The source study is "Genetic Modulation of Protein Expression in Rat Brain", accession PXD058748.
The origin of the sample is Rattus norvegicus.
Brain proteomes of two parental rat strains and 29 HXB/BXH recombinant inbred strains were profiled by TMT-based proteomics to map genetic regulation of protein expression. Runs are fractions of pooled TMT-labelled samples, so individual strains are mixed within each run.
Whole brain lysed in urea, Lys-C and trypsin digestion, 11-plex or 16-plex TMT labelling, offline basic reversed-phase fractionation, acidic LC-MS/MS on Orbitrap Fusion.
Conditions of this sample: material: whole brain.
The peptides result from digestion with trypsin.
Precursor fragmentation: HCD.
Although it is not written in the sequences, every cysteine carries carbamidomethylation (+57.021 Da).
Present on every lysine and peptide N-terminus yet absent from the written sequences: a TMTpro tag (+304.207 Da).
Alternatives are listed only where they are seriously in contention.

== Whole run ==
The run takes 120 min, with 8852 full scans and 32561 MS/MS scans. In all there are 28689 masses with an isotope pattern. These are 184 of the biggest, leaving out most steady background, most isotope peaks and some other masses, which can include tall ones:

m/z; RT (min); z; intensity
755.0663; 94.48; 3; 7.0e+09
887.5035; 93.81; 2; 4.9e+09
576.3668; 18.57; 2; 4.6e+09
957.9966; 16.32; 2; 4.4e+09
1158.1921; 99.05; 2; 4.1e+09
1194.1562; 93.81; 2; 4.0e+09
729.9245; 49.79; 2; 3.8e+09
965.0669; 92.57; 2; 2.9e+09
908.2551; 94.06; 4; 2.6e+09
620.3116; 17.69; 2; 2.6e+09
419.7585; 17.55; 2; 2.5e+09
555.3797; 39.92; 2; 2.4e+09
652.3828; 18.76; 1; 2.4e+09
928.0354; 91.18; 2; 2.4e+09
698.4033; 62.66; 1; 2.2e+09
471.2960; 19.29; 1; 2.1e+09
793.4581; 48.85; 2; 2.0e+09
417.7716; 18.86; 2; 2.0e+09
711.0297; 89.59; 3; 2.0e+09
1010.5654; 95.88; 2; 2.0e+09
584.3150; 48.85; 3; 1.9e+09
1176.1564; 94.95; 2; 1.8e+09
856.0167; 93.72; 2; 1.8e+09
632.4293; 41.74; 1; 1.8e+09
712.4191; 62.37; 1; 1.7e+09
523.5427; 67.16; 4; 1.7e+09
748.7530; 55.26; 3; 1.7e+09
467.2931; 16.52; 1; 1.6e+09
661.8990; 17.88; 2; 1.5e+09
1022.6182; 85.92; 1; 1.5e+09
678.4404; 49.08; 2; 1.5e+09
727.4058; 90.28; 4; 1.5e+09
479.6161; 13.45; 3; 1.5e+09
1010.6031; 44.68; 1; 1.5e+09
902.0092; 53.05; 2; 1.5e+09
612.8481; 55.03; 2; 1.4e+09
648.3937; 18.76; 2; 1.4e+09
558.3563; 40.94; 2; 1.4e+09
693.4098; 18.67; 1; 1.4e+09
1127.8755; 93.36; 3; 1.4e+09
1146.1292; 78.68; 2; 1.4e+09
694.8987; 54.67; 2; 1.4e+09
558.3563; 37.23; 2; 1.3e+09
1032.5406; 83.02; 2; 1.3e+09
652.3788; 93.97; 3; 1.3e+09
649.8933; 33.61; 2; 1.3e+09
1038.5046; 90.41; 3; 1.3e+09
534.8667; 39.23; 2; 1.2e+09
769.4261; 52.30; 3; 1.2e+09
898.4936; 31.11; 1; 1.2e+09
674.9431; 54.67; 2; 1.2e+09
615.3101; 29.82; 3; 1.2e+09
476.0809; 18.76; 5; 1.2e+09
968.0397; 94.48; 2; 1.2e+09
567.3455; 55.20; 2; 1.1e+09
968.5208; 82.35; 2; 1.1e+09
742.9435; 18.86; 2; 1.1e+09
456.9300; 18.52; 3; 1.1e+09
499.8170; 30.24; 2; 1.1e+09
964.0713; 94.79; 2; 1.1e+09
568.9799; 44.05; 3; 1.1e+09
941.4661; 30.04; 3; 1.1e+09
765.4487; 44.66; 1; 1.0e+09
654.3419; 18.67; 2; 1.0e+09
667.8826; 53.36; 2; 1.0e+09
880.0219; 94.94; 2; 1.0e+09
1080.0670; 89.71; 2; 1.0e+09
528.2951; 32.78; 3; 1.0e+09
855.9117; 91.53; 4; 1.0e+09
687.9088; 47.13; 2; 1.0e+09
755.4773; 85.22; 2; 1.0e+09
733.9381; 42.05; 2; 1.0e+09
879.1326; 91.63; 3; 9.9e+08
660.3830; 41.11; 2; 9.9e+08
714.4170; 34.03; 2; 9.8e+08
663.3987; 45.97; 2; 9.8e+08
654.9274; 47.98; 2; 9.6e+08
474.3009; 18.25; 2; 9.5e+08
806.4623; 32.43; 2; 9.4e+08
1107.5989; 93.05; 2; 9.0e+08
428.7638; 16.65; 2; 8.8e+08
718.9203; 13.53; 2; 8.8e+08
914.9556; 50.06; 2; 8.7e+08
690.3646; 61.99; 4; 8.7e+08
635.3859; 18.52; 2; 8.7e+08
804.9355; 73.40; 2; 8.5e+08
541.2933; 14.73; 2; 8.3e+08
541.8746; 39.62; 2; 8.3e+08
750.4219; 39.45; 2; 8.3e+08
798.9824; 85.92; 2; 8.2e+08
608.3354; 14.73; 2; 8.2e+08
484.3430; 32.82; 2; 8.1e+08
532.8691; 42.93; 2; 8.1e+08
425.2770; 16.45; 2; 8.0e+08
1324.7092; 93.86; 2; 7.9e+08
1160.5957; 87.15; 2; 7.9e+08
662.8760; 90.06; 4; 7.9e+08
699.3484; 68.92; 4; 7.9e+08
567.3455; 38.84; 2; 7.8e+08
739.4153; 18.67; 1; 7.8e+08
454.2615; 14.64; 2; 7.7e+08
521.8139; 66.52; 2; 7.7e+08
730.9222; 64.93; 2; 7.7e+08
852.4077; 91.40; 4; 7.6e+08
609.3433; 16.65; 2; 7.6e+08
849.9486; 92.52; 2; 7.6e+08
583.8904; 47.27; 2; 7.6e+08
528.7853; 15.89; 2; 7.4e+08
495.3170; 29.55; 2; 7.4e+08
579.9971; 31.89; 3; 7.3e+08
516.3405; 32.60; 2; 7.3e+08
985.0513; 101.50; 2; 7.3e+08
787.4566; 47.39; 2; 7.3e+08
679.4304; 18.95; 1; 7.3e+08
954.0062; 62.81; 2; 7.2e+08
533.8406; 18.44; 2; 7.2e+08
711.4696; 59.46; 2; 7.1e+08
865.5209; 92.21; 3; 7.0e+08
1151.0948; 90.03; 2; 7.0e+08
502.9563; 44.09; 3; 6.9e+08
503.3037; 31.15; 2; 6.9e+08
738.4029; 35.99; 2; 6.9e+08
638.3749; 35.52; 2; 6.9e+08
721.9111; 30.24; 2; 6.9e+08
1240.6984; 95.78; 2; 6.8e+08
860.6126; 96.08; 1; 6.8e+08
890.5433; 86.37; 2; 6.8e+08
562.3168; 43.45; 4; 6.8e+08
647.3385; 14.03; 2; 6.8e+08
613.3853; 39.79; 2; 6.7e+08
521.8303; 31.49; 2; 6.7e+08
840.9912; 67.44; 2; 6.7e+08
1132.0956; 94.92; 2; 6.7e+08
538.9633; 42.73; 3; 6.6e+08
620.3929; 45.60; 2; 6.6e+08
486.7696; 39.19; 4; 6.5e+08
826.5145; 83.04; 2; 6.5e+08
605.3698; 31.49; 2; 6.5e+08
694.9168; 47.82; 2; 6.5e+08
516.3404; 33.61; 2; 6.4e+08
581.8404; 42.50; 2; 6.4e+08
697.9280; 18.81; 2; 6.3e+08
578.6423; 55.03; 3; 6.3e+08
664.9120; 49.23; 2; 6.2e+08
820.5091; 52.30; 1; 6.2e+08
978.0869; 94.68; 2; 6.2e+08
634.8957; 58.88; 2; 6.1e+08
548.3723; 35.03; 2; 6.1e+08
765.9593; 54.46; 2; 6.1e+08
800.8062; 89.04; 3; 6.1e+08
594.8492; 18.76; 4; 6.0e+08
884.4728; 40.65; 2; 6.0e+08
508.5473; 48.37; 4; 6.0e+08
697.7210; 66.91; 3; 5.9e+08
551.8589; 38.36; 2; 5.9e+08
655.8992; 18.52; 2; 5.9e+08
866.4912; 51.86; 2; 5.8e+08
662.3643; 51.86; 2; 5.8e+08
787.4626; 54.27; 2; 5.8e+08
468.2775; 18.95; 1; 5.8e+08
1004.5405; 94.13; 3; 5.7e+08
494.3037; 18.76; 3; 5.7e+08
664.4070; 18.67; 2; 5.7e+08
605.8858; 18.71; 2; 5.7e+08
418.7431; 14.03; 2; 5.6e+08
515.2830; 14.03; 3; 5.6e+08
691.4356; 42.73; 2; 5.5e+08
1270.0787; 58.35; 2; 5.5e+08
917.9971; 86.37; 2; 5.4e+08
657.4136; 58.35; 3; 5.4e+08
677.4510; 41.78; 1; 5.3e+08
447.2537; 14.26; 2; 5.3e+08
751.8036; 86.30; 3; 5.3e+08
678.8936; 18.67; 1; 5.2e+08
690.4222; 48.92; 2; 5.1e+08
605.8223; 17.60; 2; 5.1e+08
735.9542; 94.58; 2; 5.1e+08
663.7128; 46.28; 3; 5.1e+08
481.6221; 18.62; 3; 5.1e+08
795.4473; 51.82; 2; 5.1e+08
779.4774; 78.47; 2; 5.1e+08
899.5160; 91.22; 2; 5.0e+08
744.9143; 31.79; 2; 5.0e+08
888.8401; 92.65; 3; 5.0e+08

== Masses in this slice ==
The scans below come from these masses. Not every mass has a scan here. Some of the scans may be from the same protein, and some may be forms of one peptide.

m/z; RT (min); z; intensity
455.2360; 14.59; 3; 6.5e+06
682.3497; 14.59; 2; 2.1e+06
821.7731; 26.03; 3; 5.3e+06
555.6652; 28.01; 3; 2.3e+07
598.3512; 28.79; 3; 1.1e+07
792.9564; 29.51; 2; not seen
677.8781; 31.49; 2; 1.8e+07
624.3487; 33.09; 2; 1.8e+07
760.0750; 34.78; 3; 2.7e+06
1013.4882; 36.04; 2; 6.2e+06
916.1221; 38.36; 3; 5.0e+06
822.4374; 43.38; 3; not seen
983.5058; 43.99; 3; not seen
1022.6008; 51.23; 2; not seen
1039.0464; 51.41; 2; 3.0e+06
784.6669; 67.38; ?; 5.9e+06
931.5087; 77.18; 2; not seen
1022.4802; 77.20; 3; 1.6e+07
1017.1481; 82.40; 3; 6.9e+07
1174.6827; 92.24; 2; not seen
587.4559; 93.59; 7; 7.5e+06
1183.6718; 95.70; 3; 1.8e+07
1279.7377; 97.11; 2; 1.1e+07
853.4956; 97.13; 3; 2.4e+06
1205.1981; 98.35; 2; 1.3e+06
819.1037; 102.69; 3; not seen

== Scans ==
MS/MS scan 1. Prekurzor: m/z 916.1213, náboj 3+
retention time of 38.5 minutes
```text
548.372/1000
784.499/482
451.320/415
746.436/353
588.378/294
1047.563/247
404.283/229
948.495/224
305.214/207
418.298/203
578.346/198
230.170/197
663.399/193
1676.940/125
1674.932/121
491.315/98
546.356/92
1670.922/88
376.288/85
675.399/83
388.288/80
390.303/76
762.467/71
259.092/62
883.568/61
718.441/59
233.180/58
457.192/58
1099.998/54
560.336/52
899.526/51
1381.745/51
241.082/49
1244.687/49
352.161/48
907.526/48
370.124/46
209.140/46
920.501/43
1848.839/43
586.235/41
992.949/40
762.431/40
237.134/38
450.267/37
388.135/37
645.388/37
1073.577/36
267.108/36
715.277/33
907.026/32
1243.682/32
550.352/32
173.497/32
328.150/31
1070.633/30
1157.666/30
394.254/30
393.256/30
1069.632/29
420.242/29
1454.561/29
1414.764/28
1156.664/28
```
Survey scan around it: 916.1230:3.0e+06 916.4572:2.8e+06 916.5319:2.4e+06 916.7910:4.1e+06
Assignment: VSSPAPTEEEEEEEHVDPK (0.99)
Protein: AT-rich interaction domain 1A (Arid1a, D4A3E3)
Annotated peaks:
451.320 y_1
548.372 y_2
663.399 y_3
762.467 y_4
899.526 y_5
450.267 y_5^2+
404.283 b_1
491.315 b_2
578.346 b_3
675.399 b_4
746.436 b_5
1073.577 b_8
992.949 b_15^2+
1099.998 b_17^2+
645.388 y_3-H2O
560.336 b_3-H2O
376.288 a_1
550.352 a_3
718.441 a_5
209.140 int HV-CO
237.134 int HV
241.082 int EE-H2O
259.092 int EE
267.108 int EH
328.150 int PTE
352.161 int HVD
370.124 int EEE-H2O
388.135 int EEE
457.192 int PTEE
586.235 int PTEEE
715.277 int PTEEEE
305.214 tag ion
Probably mixed in: LQESGEVPVHK (2+), giving b_2 546.356, y_2 588.378, b_4 762.431, y_4 784.499, y_5 883.568, b_6 948.495, b_7 1047.563, y_7 1069.632, y_8 1156.664, b_9 1243.682

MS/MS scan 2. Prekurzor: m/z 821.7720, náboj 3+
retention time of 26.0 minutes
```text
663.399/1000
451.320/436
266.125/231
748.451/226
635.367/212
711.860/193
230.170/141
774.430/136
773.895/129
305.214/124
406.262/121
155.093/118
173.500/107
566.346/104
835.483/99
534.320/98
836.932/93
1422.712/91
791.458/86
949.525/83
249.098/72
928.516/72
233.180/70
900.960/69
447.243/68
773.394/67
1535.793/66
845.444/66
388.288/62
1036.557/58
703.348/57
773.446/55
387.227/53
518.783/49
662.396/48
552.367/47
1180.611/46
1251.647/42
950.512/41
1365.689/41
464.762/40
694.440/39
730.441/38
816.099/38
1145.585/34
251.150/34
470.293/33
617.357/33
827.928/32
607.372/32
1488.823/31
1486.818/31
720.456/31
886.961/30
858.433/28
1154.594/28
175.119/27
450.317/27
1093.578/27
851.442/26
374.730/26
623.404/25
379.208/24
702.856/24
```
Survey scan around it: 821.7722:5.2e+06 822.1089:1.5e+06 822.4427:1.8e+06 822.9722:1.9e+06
Assignment: TQTISNSGSANGIHQPDK (0.99)
Protein: CAP-Gly domain-containing linker protein 2 (Clip2, O55156)
Annotated peaks:
451.320 y_1
566.346 y_2
663.399 y_3
791.458 y_4
928.516 y_5
464.762 y_5^2+
858.433 y_14^2+
406.262 b_1
534.320 b_2
635.367 b_3
748.451 b_4
835.483 b_5
949.525 b_6
1036.557 b_7
1093.578 b_8
1180.611 b_9
1251.647 b_10
1365.689 b_11
1422.712 b_12
1535.793 b_13
836.932 b_14^2+
900.960 b_15^2+
773.446 y_4-H2O
774.430 y_4-NH3
387.227 y_4-H2O^2+
617.357 b_3-H2O
730.441 b_4-H2O
827.928 b_14-H2O^2+
607.372 a_3
720.456 a_4
816.099 parent-NH3^3+
251.150 int IH
266.125 int HQ
379.208 int IHQ
305.214 tag ion

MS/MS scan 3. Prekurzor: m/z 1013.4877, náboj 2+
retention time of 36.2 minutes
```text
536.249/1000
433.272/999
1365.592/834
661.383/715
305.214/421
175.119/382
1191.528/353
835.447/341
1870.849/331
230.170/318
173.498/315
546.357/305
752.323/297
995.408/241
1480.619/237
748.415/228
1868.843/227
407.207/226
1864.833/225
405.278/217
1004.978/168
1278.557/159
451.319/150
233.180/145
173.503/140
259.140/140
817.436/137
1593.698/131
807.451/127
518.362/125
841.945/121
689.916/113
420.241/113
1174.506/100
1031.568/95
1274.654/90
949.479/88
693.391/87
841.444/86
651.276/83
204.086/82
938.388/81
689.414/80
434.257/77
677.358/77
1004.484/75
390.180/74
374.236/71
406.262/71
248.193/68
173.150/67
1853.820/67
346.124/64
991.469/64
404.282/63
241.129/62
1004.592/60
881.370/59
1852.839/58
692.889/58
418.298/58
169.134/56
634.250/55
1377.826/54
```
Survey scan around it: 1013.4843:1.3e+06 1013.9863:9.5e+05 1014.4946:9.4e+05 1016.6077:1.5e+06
Assignment: QIDSSPVGGETDEMTR (0.99)
Protein: Protein transport protein sec16 (Sec16a, A0A8I5ZTA3)
Annotated peaks:
175.119 y_1
407.207 y_3
536.249 y_4
651.276 y_5
752.323 y_6
881.370 y_7
938.388 y_8
995.408 y_9
1191.528 y_11
1278.557 y_12
1365.592 y_13
1480.619 y_14
1593.698 y_15
433.272 b_1
546.357 b_2
661.383 b_3
748.415 b_4
835.447 b_5
1031.568 b_7
1274.654 b_10
259.140 y_2-NH3
390.180 y_3-NH3
634.250 y_5-NH3
1174.506 y_11-NH3
817.436 b_5-H2O
405.278 a_1
518.362 a_2
807.451 a_5
1004.484 parent-H2O^2+
1004.978 parent-NH3^2+
346.124 int ETD
305.214 tag ion

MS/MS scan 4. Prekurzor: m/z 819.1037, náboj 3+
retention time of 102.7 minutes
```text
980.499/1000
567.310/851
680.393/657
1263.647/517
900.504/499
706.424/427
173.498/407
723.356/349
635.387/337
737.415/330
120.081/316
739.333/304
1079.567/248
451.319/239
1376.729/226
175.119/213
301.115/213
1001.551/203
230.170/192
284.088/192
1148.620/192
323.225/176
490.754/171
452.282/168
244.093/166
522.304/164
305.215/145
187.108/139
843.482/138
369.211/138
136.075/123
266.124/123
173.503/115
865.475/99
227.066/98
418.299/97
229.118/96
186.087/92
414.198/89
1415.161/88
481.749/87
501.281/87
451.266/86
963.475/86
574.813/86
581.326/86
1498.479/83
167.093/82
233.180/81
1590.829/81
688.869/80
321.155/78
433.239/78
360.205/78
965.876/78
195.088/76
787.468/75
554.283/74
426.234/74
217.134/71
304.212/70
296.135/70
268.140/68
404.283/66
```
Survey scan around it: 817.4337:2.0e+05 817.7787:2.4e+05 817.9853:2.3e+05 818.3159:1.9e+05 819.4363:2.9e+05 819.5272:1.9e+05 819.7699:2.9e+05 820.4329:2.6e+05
Assignment: FDLGQDVIDFTGHALALYR (0.99)
Protein: Rab GDP dissociation inhibitor alpha (Gdi1, P50398)
Annotated peaks:
175.119 y_1
451.266 y_3
522.304 y_4
635.387 y_5
706.424 y_6
843.482 y_7
900.504 y_8
1001.551 y_9
501.281 y_9^2+
1148.620 y_10
574.813 y_10^2+
1263.647 y_11
1376.729 y_12
688.869 y_12^2+
1590.829 y_14
452.282 b_1
567.310 b_2
680.393 b_3
737.415 b_4
865.475 b_5
980.499 b_6
1079.567 b_7
321.155 y_2-NH3
963.475 b_6-NH3
167.093 int GH-CO
186.087 int GQ
195.088 int GH
229.118 int DL
244.093 int QD
266.124 int GHA
296.135 int TGH
301.115 int GQD
414.198 int DLGQ
120.081 imm F
136.075 imm Y
305.215 tag ion

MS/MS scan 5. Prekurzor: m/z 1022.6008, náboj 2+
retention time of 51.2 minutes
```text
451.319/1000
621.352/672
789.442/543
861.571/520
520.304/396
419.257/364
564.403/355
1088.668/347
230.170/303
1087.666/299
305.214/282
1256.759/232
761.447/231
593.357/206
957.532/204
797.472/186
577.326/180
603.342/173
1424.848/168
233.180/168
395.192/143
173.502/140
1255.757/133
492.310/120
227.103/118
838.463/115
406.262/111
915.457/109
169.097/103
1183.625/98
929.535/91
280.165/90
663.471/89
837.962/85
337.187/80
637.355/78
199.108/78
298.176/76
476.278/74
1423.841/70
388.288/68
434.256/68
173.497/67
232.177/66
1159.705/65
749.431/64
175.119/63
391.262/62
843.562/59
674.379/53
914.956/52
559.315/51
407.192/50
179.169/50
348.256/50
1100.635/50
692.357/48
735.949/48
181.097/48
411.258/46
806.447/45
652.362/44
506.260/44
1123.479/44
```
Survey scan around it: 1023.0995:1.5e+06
Assignment: NTTPAPAPEPTVIK (0.99)
Protein: NIPA-like domain containing 4 (Nipal4, D3ZA72)
Annotated peaks:
451.319 y_1
564.403 y_2
663.471 y_3
861.571 y_5
1087.666 y_7
1255.757 y_9
1423.841 y_11
419.257 b_1
520.304 b_2
621.352 b_3
789.442 b_5
957.532 b_7
1183.625 b_9
843.562 y_5-H2O
603.342 b_3-H2O
391.262 a_1
492.310 a_2
593.357 a_3
761.447 a_5
929.535 a_7
169.097 int PA
181.097 int TP-H2O
199.108 int TP
227.103 int PE
280.165 int PTV-H2O
298.176 int PTV
337.187 int PAPA
395.192 int PAPE
411.258 int PTVI
637.355 int PEPTVI
305.214 tag ion
1088.668 y_7 M+1

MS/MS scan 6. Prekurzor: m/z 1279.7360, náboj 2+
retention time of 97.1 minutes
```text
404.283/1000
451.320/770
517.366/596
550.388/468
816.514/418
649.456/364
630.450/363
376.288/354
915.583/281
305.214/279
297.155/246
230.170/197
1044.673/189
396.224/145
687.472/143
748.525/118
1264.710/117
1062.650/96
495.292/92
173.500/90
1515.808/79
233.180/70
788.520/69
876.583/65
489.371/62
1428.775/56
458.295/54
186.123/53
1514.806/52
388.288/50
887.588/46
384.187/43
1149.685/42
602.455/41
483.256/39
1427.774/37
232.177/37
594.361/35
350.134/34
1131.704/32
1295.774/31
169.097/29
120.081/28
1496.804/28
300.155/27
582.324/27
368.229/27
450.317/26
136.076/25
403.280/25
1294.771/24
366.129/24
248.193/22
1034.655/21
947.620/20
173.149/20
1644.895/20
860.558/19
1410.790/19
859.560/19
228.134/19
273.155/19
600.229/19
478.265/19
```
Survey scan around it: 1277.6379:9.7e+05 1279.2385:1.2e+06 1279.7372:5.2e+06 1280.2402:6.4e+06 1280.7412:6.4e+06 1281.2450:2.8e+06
Assignment: VILGEVFSDYSPAQVVVK (0.99)
Protein: non-specific serine/threonine protein kinase (Lmtk3, F1LSB5)
Annotated peaks:
451.320 y_1
550.388 y_2
649.456 y_3
748.525 y_4
876.583 y_5
947.620 y_6
1044.673 y_7
1131.704 y_8
1294.771 y_9
404.283 b_1
517.366 b_2
630.450 b_3
687.472 b_4
816.514 b_5
915.583 b_6
1062.650 b_7
1149.685 b_8
1264.710 b_9
1427.774 b_10
1514.806 b_11
859.560 y_5-NH3
376.288 a_1
489.371 a_2
602.455 a_3
788.520 a_5
887.588 a_6
1034.655 a_7
169.097 int PA
228.134 int QV
297.155 int PAQ
300.155 int LGE
350.134 int FSD
366.129 int SDY
384.187 int SPAQ
396.224 int PAQV
495.292 int PAQVV
594.361 int PAQVVV
120.081 imm F
136.076 imm Y
305.214 tag ion
860.558 y_5-NH3 M+1
1295.774 y_9 M+1
1428.775 b_10 M+1
1515.808 b_11 M+1

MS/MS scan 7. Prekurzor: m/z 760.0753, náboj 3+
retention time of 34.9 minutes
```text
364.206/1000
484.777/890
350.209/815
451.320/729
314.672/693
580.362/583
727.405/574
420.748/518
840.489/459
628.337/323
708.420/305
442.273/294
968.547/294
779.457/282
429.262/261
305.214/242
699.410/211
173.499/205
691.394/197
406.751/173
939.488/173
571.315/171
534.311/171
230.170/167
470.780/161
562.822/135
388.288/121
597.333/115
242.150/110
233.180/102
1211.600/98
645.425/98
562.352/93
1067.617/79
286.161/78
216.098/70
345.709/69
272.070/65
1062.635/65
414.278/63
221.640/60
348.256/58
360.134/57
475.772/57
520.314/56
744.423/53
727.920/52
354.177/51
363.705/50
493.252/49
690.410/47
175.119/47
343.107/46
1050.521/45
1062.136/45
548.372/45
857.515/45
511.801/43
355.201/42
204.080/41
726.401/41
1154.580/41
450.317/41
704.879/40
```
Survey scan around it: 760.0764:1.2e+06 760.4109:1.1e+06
Assignment: HEGVLQVGSQCAQEK (0.99)
Protein: Microtubule-actin crosslinking factor 1 (Macf1, M9MMM9)
Annotated peaks:
451.320 y_1
580.362 y_2
708.420 y_3
779.457 y_4
939.488 y_5
1154.580 y_7
1211.600 y_8
442.273 b_1
221.640 b_1^2+
571.315 b_2
286.161 b_2^2+
628.337 b_3
314.672 b_3^2+
727.405 b_4
364.206 b_4^2+
840.489 b_5
420.748 b_5^2+
968.547 b_6
484.777 b_6^2+
1067.617 b_7
534.311 b_7^2+
562.822 b_8^2+
562.352 y_2-H2O
690.410 y_3-H2O
691.394 y_3-NH3
345.709 y_3-H2O^2+
1050.521 y_6-NH3
355.201 b_4-H2O^2+
475.772 b_6-H2O^2+
597.333 b_9-H2O^2+
414.278 a_1
699.410 a_4
216.098 int SQ
242.150 int LQ
360.134 int QCA
305.214 tag ion

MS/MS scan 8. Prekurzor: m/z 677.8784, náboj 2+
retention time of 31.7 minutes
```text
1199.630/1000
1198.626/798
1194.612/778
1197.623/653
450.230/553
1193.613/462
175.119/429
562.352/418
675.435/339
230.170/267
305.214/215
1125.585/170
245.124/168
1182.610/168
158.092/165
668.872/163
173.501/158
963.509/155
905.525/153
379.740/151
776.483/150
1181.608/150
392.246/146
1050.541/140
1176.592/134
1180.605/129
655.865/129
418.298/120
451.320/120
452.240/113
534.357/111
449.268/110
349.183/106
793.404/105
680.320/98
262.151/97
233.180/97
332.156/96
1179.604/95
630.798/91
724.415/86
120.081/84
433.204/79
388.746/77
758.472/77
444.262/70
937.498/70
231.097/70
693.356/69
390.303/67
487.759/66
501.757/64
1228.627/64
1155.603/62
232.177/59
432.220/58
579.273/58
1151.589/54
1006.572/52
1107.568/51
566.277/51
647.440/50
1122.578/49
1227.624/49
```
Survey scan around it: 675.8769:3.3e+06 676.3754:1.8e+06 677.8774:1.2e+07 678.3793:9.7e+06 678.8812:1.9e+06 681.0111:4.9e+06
Assignment: SGLLTETSSR (0.99)
Protein: CAP-Gly domain-containing linker protein 2 (Clip2, O55156)
Annotated peaks:
175.119 y_1
262.151 y_2
349.183 y_3
450.230 y_4
579.273 y_5
680.320 y_6
793.404 y_7
963.509 y_9
392.246 b_1
449.268 b_2
562.352 b_3
675.435 b_4
776.483 b_5
905.525 b_6
1006.572 b_7
158.092 y_1-NH3
245.124 y_2-NH3
332.156 y_3-NH3
432.220 y_4-H2O
433.204 y_4-NH3
758.472 b_5-H2O
534.357 a_3
647.440 a_4
668.872 parent-H2O^2+
305.214 tag ion

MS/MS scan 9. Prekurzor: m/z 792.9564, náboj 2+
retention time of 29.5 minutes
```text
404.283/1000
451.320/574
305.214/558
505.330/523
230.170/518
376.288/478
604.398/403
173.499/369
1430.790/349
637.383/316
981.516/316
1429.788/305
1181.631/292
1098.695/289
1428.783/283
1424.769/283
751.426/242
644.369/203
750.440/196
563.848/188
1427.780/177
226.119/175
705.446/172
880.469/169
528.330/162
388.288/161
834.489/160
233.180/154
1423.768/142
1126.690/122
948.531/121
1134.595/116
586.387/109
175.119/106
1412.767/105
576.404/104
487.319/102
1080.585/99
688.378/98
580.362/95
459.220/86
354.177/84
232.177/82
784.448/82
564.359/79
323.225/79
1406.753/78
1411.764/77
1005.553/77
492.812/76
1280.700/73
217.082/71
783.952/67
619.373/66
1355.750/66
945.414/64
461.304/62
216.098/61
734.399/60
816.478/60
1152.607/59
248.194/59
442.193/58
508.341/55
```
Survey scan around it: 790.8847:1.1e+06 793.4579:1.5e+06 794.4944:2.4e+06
Assignment: VTVTENGEK (0.99)
Protein: RCG32973 (Fbll1, A6HDI9)
Annotated peaks:
451.320 y_1
580.362 y_2
637.383 y_3
751.426 y_4
880.469 y_5
981.516 y_6
1080.585 y_7
1181.631 y_8
404.283 b_1
505.330 b_2
604.398 b_3
705.446 b_4
834.489 b_5
948.531 b_6
1005.553 b_7
1134.595 b_8
619.373 y_3-H2O
734.399 y_4-NH3
487.319 b_2-H2O
586.387 b_3-H2O
816.478 b_5-H2O
376.288 a_1
576.404 a_3
783.952 parent-H2O^2+
784.448 parent-NH3^2+
305.214 tag ion

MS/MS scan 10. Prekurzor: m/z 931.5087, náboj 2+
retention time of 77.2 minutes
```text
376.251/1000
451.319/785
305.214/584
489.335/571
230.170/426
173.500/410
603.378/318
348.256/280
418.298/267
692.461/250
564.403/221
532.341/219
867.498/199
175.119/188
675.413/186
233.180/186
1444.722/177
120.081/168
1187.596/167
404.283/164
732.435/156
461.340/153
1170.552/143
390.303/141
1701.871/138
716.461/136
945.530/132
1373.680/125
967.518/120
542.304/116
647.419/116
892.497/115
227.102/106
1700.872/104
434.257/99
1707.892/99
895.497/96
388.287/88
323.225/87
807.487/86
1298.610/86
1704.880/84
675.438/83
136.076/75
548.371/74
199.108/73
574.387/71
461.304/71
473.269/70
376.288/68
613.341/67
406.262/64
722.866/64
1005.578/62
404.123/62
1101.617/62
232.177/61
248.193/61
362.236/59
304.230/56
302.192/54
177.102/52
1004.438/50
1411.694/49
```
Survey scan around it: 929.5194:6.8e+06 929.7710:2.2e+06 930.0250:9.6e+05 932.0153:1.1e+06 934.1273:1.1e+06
Assignment: AIWGYCDQLK (0.99)
Protein: Importin 9 (Ipo9, D4A857)
Annotated peaks:
451.319 y_1
564.403 y_2
692.461 y_3
807.487 y_4
967.518 y_5
1187.596 y_7
1373.680 y_8
376.251 b_1
489.335 b_2
675.413 b_3
732.435 b_4
895.497 b_5
1170.552 b_7
1298.610 b_8
1411.694 b_9
675.438 y_3-NH3
348.256 a_1
461.340 a_2
647.419 a_3
867.498 a_5
404.123 int CDQ
136.076 imm Y
305.214 tag ion

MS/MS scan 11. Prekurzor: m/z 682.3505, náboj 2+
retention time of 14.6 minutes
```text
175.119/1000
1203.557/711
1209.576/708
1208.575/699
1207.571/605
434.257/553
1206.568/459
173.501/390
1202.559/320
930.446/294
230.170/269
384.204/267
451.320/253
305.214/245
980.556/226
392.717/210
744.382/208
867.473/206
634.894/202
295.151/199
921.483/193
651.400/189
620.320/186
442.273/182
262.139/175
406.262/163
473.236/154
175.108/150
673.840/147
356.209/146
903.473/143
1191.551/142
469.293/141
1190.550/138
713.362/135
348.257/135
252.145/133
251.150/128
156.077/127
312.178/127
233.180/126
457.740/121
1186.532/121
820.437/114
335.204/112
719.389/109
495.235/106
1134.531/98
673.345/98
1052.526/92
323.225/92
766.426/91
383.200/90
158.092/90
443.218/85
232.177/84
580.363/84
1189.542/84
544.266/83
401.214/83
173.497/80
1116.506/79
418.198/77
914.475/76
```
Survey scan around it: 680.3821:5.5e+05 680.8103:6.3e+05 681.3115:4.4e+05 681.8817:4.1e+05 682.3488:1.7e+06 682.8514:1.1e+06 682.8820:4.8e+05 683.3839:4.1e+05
Assignment: EGEVTTMHR (0.99)
Protein: ATP-dependent RNA helicase SUPV3L1, mitochondrial (Supv3l1, Q5EBA1)
Annotated peaks:
175.119 y_1
312.178 y_2
443.218 y_3
544.266 y_4
744.382 y_6
930.446 y_8
434.257 b_1
620.320 b_3
719.389 b_4
820.437 b_5
921.483 b_6
1052.526 b_7
158.092 y_1-NH3
295.151 y_2-NH3
903.473 b_6-H2O
406.262 a_1
673.345 parent-H2O^2+
673.840 parent-NH3^2+
305.214 tag ion

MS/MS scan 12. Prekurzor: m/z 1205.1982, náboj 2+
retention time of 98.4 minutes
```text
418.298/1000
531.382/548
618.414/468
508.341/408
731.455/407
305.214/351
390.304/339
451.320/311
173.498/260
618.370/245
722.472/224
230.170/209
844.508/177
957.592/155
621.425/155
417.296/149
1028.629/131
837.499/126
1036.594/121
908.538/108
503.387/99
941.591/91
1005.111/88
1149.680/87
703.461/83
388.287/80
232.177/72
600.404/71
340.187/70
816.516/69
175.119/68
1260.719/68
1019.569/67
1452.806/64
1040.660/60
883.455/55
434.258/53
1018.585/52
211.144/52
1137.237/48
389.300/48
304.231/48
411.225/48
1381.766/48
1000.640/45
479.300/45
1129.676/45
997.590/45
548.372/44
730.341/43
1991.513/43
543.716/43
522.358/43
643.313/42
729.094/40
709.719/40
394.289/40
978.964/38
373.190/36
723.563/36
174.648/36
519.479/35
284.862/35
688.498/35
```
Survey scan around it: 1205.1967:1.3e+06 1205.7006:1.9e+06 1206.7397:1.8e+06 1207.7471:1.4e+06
Assignment: LISPELATMIQADTLGK (0.99)
Protein: Microtubule-actin crosslinking factor 1 (Macf1, M9MMM9)
Annotated peaks:
451.320 y_1
508.341 y_2
621.425 y_3
722.472 y_4
837.499 y_5
908.538 y_6
1036.594 y_7
1149.680 y_8
1381.766 y_10
1452.806 y_11
418.298 b_1
531.382 b_2
618.414 b_3
844.508 b_5
957.592 b_6
1028.629 b_7
1129.676 b_8
1260.719 b_9
1018.585 y_7-H2O
1019.569 y_7-NH3
600.404 b_3-H2O
390.304 a_1
503.387 a_2
816.516 a_5
1000.640 a_7
340.187 int PEL
373.190 int MIQ
411.225 int PELA
643.313 int PELATM
305.214 tag ion

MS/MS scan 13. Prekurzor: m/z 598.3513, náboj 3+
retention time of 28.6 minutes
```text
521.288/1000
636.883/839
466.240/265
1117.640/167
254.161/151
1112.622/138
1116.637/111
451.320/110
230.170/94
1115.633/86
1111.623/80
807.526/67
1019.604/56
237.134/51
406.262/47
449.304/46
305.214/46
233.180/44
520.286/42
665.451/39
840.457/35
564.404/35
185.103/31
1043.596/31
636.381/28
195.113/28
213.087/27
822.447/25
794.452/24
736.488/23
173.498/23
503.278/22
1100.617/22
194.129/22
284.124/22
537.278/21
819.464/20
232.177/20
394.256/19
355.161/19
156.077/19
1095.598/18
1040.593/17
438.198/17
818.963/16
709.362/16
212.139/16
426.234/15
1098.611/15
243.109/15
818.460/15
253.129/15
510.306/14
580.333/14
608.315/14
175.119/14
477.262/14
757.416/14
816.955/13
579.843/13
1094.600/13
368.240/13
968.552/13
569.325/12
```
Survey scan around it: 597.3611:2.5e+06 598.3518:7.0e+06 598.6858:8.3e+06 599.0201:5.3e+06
Assignment: TDPRPDAATIK (0.99)
Protein: Tripeptidyl-peptidase 2 (Tpp2, Q64560)
Annotated peaks:
451.320 y_1
564.404 y_2
665.451 y_3
736.488 y_4
807.526 y_5
1019.604 y_7
510.306 y_7^2+
636.883 y_9^2+
406.262 b_1
521.288 b_2
579.843 y_8-NH3^2+
503.278 b_2-H2O
757.416 b_4-NH3
213.087 int DP
254.161 int PR
284.124 int PDA
355.161 int PDAA
466.240 int DPRP
537.278 int PRPDA
608.315 int PRPDAA
305.214 tag ion

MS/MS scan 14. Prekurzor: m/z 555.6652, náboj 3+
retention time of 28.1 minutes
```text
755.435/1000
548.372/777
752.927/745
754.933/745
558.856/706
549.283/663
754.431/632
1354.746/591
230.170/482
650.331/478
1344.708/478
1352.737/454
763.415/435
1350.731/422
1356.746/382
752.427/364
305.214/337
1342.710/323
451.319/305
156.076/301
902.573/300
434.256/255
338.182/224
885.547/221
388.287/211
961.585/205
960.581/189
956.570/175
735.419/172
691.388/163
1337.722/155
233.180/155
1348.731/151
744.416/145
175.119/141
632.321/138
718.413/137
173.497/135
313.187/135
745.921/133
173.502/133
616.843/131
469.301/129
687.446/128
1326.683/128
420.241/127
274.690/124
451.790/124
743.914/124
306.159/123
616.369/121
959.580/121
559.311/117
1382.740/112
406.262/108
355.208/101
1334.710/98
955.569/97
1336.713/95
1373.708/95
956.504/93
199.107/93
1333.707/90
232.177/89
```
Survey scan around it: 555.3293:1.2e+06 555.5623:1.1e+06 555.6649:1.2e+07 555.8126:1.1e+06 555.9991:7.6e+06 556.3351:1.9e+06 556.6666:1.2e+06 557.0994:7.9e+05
Assignment: EDTLPTRPK (0.99)
Protein: Forkhead box J3 (Foxj3, A0ABK0LWJ7)
Annotated peaks:
451.319 y_1
548.372 y_2
274.690 y_2^2+
902.573 y_5
451.790 y_5^2+
558.856 y_7^2+
616.369 y_8^2+
434.256 b_1
549.283 b_2
650.331 b_3
763.415 b_4
559.311 b_7^2+
687.446 y_3-NH3
885.547 y_5-NH3
632.321 b_3-H2O
406.262 a_1
735.419 a_4
355.208 int PTR
305.214 tag ion

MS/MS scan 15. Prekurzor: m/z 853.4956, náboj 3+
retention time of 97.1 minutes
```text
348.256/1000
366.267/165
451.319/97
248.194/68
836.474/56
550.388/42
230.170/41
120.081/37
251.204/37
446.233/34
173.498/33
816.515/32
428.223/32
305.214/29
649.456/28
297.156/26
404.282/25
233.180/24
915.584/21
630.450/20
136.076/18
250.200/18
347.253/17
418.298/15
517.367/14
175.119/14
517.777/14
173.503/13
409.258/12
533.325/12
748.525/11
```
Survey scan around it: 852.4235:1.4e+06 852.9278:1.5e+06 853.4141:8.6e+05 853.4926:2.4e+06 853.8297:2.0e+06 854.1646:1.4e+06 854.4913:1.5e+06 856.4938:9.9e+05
The same neutral mass as scan 6, in a different charge state and at about the same time. The peaks in common include scan 6's b_2, b_3, b_5, b_6, y_1, y_2, y_3 and y_4.
Assignment: VILGEVFSDYSPAQVVVK (0.99)
Protein: non-specific serine/threonine protein kinase (Lmtk3, F1LSB5)
Annotated peaks:
451.319 y_1
550.388 y_2
649.456 y_3
748.525 y_4
404.282 b_1
517.367 b_2
630.450 b_3
816.515 b_5
915.584 b_6
120.081 imm F
136.076 imm Y
305.214 tag ion

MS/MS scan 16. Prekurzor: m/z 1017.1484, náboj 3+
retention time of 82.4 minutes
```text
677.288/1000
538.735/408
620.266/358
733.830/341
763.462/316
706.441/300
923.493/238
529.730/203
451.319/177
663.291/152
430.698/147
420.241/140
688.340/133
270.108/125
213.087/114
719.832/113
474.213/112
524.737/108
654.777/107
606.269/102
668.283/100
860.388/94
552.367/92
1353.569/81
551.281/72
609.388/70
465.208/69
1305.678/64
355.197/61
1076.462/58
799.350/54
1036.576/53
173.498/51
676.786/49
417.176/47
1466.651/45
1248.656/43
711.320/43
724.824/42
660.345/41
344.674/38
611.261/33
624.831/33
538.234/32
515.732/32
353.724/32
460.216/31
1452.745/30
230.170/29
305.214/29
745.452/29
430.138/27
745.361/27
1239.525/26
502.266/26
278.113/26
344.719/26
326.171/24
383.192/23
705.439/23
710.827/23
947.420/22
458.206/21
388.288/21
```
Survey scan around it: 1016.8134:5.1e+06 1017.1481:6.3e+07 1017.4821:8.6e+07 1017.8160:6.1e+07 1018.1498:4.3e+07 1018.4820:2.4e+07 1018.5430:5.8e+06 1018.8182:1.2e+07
Assignment: DMHGDSEYNIMFGPDICGPGTK (0.99)
Protein: Calreticulin (Calr, P18418)
Annotated peaks:
451.319 y_1
552.367 y_2
609.388 y_3
706.441 y_4
353.724 y_4^2+
763.462 y_5
923.493 y_6
1036.576 y_7
1248.656 y_9
624.831 y_9^2+
1305.678 y_10
1452.745 y_11
420.241 b_1
551.281 b_2
688.340 b_3
344.674 b_3^2+
745.361 b_4
860.388 b_5
430.698 b_5^2+
947.420 b_6
474.213 b_6^2+
1076.462 b_7
538.735 b_7^2+
1239.525 b_8
620.266 b_8^2+
1353.569 b_9
677.288 b_9^2+
1466.651 b_10
733.830 b_10^2+
799.350 b_11^2+
344.719 y_4-H2O^2+
745.452 y_5-H2O
465.208 b_6-H2O^2+
529.730 b_7-H2O^2+
611.261 b_8-H2O^2+
668.283 b_9-H2O^2+
724.824 b_10-H2O^2+
660.345 a_3
213.087 int PD
270.108 int GPD
278.113 int YN
326.171 int PDI
383.192 int GPDI
417.176 int FGPD
305.214 tag ion

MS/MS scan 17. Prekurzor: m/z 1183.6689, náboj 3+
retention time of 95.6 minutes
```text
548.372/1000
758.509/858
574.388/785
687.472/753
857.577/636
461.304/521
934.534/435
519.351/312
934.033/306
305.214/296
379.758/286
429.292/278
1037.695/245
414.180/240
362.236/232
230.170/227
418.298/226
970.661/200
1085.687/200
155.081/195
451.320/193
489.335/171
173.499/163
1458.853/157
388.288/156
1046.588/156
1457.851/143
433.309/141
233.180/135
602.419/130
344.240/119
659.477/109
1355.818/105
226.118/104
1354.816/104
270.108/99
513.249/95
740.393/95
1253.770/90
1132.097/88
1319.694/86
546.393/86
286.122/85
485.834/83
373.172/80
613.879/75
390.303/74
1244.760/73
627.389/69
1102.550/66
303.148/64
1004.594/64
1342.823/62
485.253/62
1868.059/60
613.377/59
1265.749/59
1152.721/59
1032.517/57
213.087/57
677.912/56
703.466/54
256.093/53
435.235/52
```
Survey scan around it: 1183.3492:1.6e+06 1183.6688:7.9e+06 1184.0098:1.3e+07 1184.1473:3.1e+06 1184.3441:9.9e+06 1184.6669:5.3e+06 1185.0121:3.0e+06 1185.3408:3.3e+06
Assignment: GVLIAVLDTGVDPGAPGMQVTTDGKPK (0.90)
Protein: Tripeptidyl-peptidase 2 (Tpp2, Q64560)
Annotated peaks:
451.320 y_1
548.372 y_2
1037.695 y_4
519.351 y_4^2+
1152.721 y_5
1253.770 y_6
627.389 y_6^2+
1354.816 y_7
677.912 y_7^2+
934.033 y_12^2+
1046.588 y_15^2+
362.236 b_1
461.304 b_2
574.388 b_3
687.472 b_4
758.509 b_5
857.577 b_6
970.661 b_7
1085.687 b_8
1342.823 b_11
1457.851 b_12
433.309 a_2
546.393 a_3
659.477 a_4
155.081 int PG
213.087 int DP
226.118 int PGA
270.108 int DPG
286.122 int PGM
373.172 int DTGV
414.180 int PGMQ
513.249 int PGMQV
305.214 tag ion
934.534 y_12^2+ M+1
1355.818 y_7 M+1
1458.853 b_12 M+1
Probably mixed in: LALTTAEFLAYQCEK (2+), giving b_2 489.335, b_3 602.419, b_4 703.466, y_3 740.393, b_7 1004.594, y_6 1102.550

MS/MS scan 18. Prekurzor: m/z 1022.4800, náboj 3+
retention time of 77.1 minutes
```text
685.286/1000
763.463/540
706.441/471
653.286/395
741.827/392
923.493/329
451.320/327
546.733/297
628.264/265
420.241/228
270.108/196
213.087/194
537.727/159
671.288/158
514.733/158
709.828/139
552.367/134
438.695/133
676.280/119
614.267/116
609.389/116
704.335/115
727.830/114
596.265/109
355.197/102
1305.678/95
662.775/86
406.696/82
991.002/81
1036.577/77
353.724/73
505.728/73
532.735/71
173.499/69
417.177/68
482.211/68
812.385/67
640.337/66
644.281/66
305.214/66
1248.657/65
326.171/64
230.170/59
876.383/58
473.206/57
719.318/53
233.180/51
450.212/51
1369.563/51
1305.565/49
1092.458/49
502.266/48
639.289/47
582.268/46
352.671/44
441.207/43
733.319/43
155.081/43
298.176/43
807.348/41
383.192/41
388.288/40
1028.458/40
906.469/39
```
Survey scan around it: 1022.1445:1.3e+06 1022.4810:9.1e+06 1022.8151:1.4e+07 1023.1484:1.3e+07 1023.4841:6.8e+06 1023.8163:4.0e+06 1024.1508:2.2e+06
Against scan 16, the neutral mass is about 15.99 Da heavier. The peaks in common include scan 16's y_3, y_4, y_4^2+, y_5, y_6, y_7, y_9 and y_10. Moved by the same mass, divided by the ion's charge: scan 16's b_3 to 704.335, b_3^2+ to 352.671, b_5 to 876.383, b_5^2+ to 438.695, b_6^2+ to 482.211.
Assignment: DM[Oxidation]HGDSEYNIMFGPDICGPGTK (0.99)
Protein: Calreticulin (Calr, P18418)
Annotated peaks:
451.320 y_1
552.367 y_2
609.389 y_3
706.441 y_4
353.724 y_4^2+
763.463 y_5
923.493 y_6
1036.577 y_7
1248.657 y_9
1305.678 y_10
420.241 b_1
704.335 b_3
352.671 b_3^2+
876.383 b_5
438.695 b_5^2+
482.211 b_6^2+
1092.458 b_7
546.733 b_7^2+
628.264 b_8^2+
1369.563 b_9
685.286 b_9^2+
741.827 b_10^2+
807.348 b_11^2+
906.469 y_6-NH3
640.337 b_3-CH4SO
812.385 b_5-CH4SO
473.206 b_6-H2O^2+
1028.458 b_7-CH4SO
537.727 b_7-H2O^2+
1305.565 b_9-CH4SO
676.280 b_9-H2O^2+
733.319 b_10-NH3^2+
155.081 int GP
213.087 int PD
270.108 int GPD
326.171 int PDI
383.192 int GPDI
417.177 int FGPD
305.214 tag ion

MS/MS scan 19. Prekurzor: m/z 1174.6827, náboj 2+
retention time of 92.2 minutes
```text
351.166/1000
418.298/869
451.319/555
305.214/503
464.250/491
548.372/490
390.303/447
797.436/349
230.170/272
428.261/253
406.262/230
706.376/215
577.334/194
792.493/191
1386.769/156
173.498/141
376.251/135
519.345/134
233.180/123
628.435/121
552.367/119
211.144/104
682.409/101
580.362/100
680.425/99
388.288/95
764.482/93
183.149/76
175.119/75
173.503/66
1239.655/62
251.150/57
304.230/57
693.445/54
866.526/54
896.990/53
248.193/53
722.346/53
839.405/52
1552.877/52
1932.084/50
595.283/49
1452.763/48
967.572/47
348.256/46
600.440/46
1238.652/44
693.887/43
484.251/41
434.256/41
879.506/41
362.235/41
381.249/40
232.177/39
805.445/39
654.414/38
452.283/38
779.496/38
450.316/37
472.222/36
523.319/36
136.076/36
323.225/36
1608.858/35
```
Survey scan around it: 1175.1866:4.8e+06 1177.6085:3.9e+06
Assignment: IPIIGVGGVSSGQDALEK (0.90)
Protein: Dihydroorotate dehydrogenase (quinone), mitochondrial (Dhodh, Q63707)
Annotated peaks:
451.319 y_1
580.362 y_2
693.445 y_3
764.482 y_4
879.506 y_5
1238.652 y_9
418.298 b_1
628.435 b_3
390.303 a_1
600.440 a_3
381.249 int PIIG
305.214 tag ion
1239.655 y_9 M+1

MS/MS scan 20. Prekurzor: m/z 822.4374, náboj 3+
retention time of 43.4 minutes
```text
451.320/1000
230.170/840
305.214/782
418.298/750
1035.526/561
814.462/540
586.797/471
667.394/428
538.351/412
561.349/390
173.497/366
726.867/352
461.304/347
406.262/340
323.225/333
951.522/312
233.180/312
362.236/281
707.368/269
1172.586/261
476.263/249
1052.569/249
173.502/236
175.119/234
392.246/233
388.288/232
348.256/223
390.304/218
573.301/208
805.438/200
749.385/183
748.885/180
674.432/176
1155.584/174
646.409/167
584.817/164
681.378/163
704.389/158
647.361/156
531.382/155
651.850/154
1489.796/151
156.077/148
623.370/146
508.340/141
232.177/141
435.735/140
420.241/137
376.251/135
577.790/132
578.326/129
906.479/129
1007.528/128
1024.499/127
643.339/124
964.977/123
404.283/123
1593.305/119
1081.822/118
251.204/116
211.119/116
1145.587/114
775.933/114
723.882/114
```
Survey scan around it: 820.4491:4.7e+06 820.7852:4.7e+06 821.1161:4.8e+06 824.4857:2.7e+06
Assignment: IGGGDTTEHIQTHFESK (0.99)
Protein: AT-rich interaction domain 1A (Arid1a, D4A3E3)
Annotated peaks:
451.320 y_1
538.351 y_2
667.394 y_3
814.462 y_4
951.522 y_5
476.263 y_5^2+
1052.569 y_6
647.361 y_8^2+
1024.499 y_16^2+
418.298 b_1
704.389 b_5
805.438 b_6
906.479 b_7
1035.526 b_8
1172.586 b_9
586.797 b_9^2+
643.339 b_10^2+
707.368 b_11^2+
577.790 b_9-H2O^2+
748.885 b_12-H2O^2+
749.385 b_12-NH3^2+
390.304 a_1
1007.528 a_8
305.214 tag ion

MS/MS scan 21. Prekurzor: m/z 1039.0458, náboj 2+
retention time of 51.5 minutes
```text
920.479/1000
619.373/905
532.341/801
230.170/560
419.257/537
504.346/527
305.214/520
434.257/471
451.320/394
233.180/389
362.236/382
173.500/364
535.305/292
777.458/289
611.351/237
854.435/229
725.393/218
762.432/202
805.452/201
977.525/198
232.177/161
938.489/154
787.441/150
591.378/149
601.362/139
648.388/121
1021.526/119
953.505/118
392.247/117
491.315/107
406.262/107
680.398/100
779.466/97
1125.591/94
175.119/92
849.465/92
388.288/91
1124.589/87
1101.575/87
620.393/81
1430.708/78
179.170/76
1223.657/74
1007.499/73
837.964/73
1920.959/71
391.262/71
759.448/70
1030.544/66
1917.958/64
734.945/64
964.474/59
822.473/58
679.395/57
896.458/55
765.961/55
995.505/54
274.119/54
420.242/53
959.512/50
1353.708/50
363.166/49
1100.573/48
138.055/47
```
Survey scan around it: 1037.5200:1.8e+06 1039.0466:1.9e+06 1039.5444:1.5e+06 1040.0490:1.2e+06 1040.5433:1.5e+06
Assignment: ETLNSQFVENCK (0.99)
Protein: Mitochondrial ubiquitin ligase activator of NFKB 1 (Mul1, A6ITH8)
Annotated peaks:
451.320 y_1
611.351 y_2
725.393 y_3
854.435 y_4
953.505 y_5
1100.573 y_6
434.257 b_1
535.305 b_2
648.388 b_3
762.432 b_4
849.465 b_5
977.525 b_6
1124.589 b_7
1223.657 b_8
959.512 b_6-H2O
406.262 a_1
620.393 a_3
1030.544 parent-NH3^2+
363.166 int SQF
305.214 tag ion
1125.591 b_7 M+1

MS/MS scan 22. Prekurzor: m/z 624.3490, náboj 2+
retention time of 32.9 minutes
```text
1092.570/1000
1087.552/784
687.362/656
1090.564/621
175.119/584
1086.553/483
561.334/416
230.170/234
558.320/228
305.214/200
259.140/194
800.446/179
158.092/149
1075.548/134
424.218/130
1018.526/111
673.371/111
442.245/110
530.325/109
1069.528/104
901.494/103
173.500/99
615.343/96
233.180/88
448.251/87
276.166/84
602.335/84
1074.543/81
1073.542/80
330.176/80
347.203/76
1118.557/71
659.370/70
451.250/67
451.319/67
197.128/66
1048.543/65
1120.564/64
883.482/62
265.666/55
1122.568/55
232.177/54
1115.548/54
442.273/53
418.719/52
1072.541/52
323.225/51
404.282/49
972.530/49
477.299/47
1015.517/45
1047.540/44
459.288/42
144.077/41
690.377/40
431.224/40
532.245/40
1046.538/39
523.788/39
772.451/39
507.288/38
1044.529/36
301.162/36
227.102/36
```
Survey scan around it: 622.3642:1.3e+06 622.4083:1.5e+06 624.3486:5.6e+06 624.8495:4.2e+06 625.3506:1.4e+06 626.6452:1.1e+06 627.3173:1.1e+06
Assignment: MGHGLTATR (0.40)
Protein: RCG51228 (rCG_51228, A6IZ10), if the peptide is right
Annotated peaks:
175.119 y_1
276.166 y_2
347.203 y_3
448.251 y_4
561.334 y_5
687.362 b_4
800.446 b_5
901.494 b_6
451.250 b_6^2+
972.530 b_7
158.092 y_1-NH3
259.140 y_2-NH3
330.176 y_3-NH3
431.224 y_4-NH3
883.482 b_6-H2O
442.245 b_6-H2O^2+
602.335 a_3
772.451 a_5
615.343 parent-H2O^2+
305.214 tag ion

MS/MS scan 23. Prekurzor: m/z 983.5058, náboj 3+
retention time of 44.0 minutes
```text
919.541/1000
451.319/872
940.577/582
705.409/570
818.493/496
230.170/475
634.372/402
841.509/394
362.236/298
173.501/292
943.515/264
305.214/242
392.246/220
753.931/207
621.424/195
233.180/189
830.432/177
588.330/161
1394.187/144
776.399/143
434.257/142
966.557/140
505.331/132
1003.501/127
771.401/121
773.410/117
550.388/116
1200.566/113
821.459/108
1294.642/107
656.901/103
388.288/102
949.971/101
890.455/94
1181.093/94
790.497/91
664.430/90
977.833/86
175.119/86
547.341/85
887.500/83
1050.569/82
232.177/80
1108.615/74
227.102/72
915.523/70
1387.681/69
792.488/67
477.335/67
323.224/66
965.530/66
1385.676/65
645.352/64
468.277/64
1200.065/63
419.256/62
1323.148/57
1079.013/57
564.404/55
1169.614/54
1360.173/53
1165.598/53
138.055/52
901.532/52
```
Assignment: GPEGQGLPEVETREDEEQNVK (0.99)
Protein: Coiled-coil domain-containing protein 93 (Ccdc93, Q5BJT7)
Annotated peaks:
451.319 y_1
550.388 y_2
664.430 y_3
792.488 y_4
1050.569 y_6
1165.598 y_7
1294.642 y_8
776.399 y_10^2+
890.455 y_12^2+
1003.501 y_14^2+
1181.093 y_18^2+
362.236 b_1
588.330 b_3
645.352 b_4
773.410 b_5
830.432 b_6
943.515 b_7
1169.614 b_9
949.971 b_15^2+
1079.013 b_17^2+
1200.065 b_19^2+
915.523 a_7
977.833 parent-NH3^3+
305.214 tag ion
1200.566 b_19^2+ M+1

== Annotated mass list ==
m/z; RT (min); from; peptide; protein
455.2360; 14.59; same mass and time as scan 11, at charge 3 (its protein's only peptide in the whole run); EGEVTTMHR; Supv3l1 (rests on one peptide)
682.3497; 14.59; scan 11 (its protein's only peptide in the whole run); EGEVTTMHR; Supv3l1 (rests on one peptide)
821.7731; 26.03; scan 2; TQTISNSGSANGIHQPDK; Clip2
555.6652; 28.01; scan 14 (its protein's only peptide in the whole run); EDTLPTRPK; Foxj3 (rests on one peptide)
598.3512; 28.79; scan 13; TDPRPDAATIK; Tpp2
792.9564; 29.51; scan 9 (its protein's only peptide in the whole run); VTVTENGEK; Fbll1 (rests on one peptide)
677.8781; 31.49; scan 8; SGLLTETSSR; Clip2
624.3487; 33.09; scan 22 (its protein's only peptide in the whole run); MGHGLTATR (only a guess); RCG51228 (A6IZ10), if the peptide is right (rests on one peptide)
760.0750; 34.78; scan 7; HEGVLQVGSQCAQEK; Macf1
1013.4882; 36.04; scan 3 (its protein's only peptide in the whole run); QIDSSPVGGETDEMTR; Sec16a (rests on one peptide)
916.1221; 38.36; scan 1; VSSPAPTEEEEEEEHVDPK; Arid1a
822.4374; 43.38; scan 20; IGGGDTTEHIQTHFESK; Arid1a
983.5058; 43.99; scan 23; GPEGQGLPEVETREDEEQNVK; Ccdc93
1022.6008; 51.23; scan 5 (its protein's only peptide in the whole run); NTTPAPAPEPTVIK; Nipal4 (rests on one peptide)
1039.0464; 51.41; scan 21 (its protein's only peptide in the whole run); ETLNSQFVENCK; Mul1 (rests on one peptide)
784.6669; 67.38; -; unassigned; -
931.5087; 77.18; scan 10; AIWGYCDQLK; Ipo9
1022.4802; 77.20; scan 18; DM[Oxidation]HGDSEYNIMFGPDICGPGTK; Calr
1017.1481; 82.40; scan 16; DMHGDSEYNIMFGPDICGPGTK; Calr
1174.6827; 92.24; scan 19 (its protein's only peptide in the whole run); IPIIGVGGVSSGQDALEK; Dhodh (rests on one peptide)
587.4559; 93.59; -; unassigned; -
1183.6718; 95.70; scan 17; GVLIAVLDTGVDPGAPGMQVTTDGKPK; Tpp2
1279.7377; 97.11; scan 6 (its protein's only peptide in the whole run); VILGEVFSDYSPAQVVVK; Lmtk3 (rests on one peptide)
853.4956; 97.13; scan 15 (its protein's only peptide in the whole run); VILGEVFSDYSPAQVVVK; Lmtk3 (rests on one peptide)
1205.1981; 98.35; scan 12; LISPELATMIQADTLGK; Macf1
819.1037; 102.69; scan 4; FDLGQDVIDFTGHALALYR; Gdi1

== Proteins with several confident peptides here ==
- Scans 1 and 20: 2 peptides of AT-rich interaction domain 1A (Arid1a, D4A3E3). These scans cover residues 1761-1779 and 1852-1868 of its 2291 residues.
- Scans 2 and 8: 2 peptides of CAP-Gly domain-containing linker protein 2 (Clip2, O55156). These scans cover residues 338-347 and 1021-1038 of its 1046 residues.
- Scans 7 and 12: 2 peptides of Microtubule-actin crosslinking factor 1 (Macf1, M9MMM9). These scans cover residues 2771-2787 and 2818-2832 of its 7491 residues.
- Scans 13 and 17: 2 peptides of Tripeptidyl-peptidase 2 (Tpp2, Q64560). These scans cover residues 37-63 and 1100-1110 of its 1249 residues.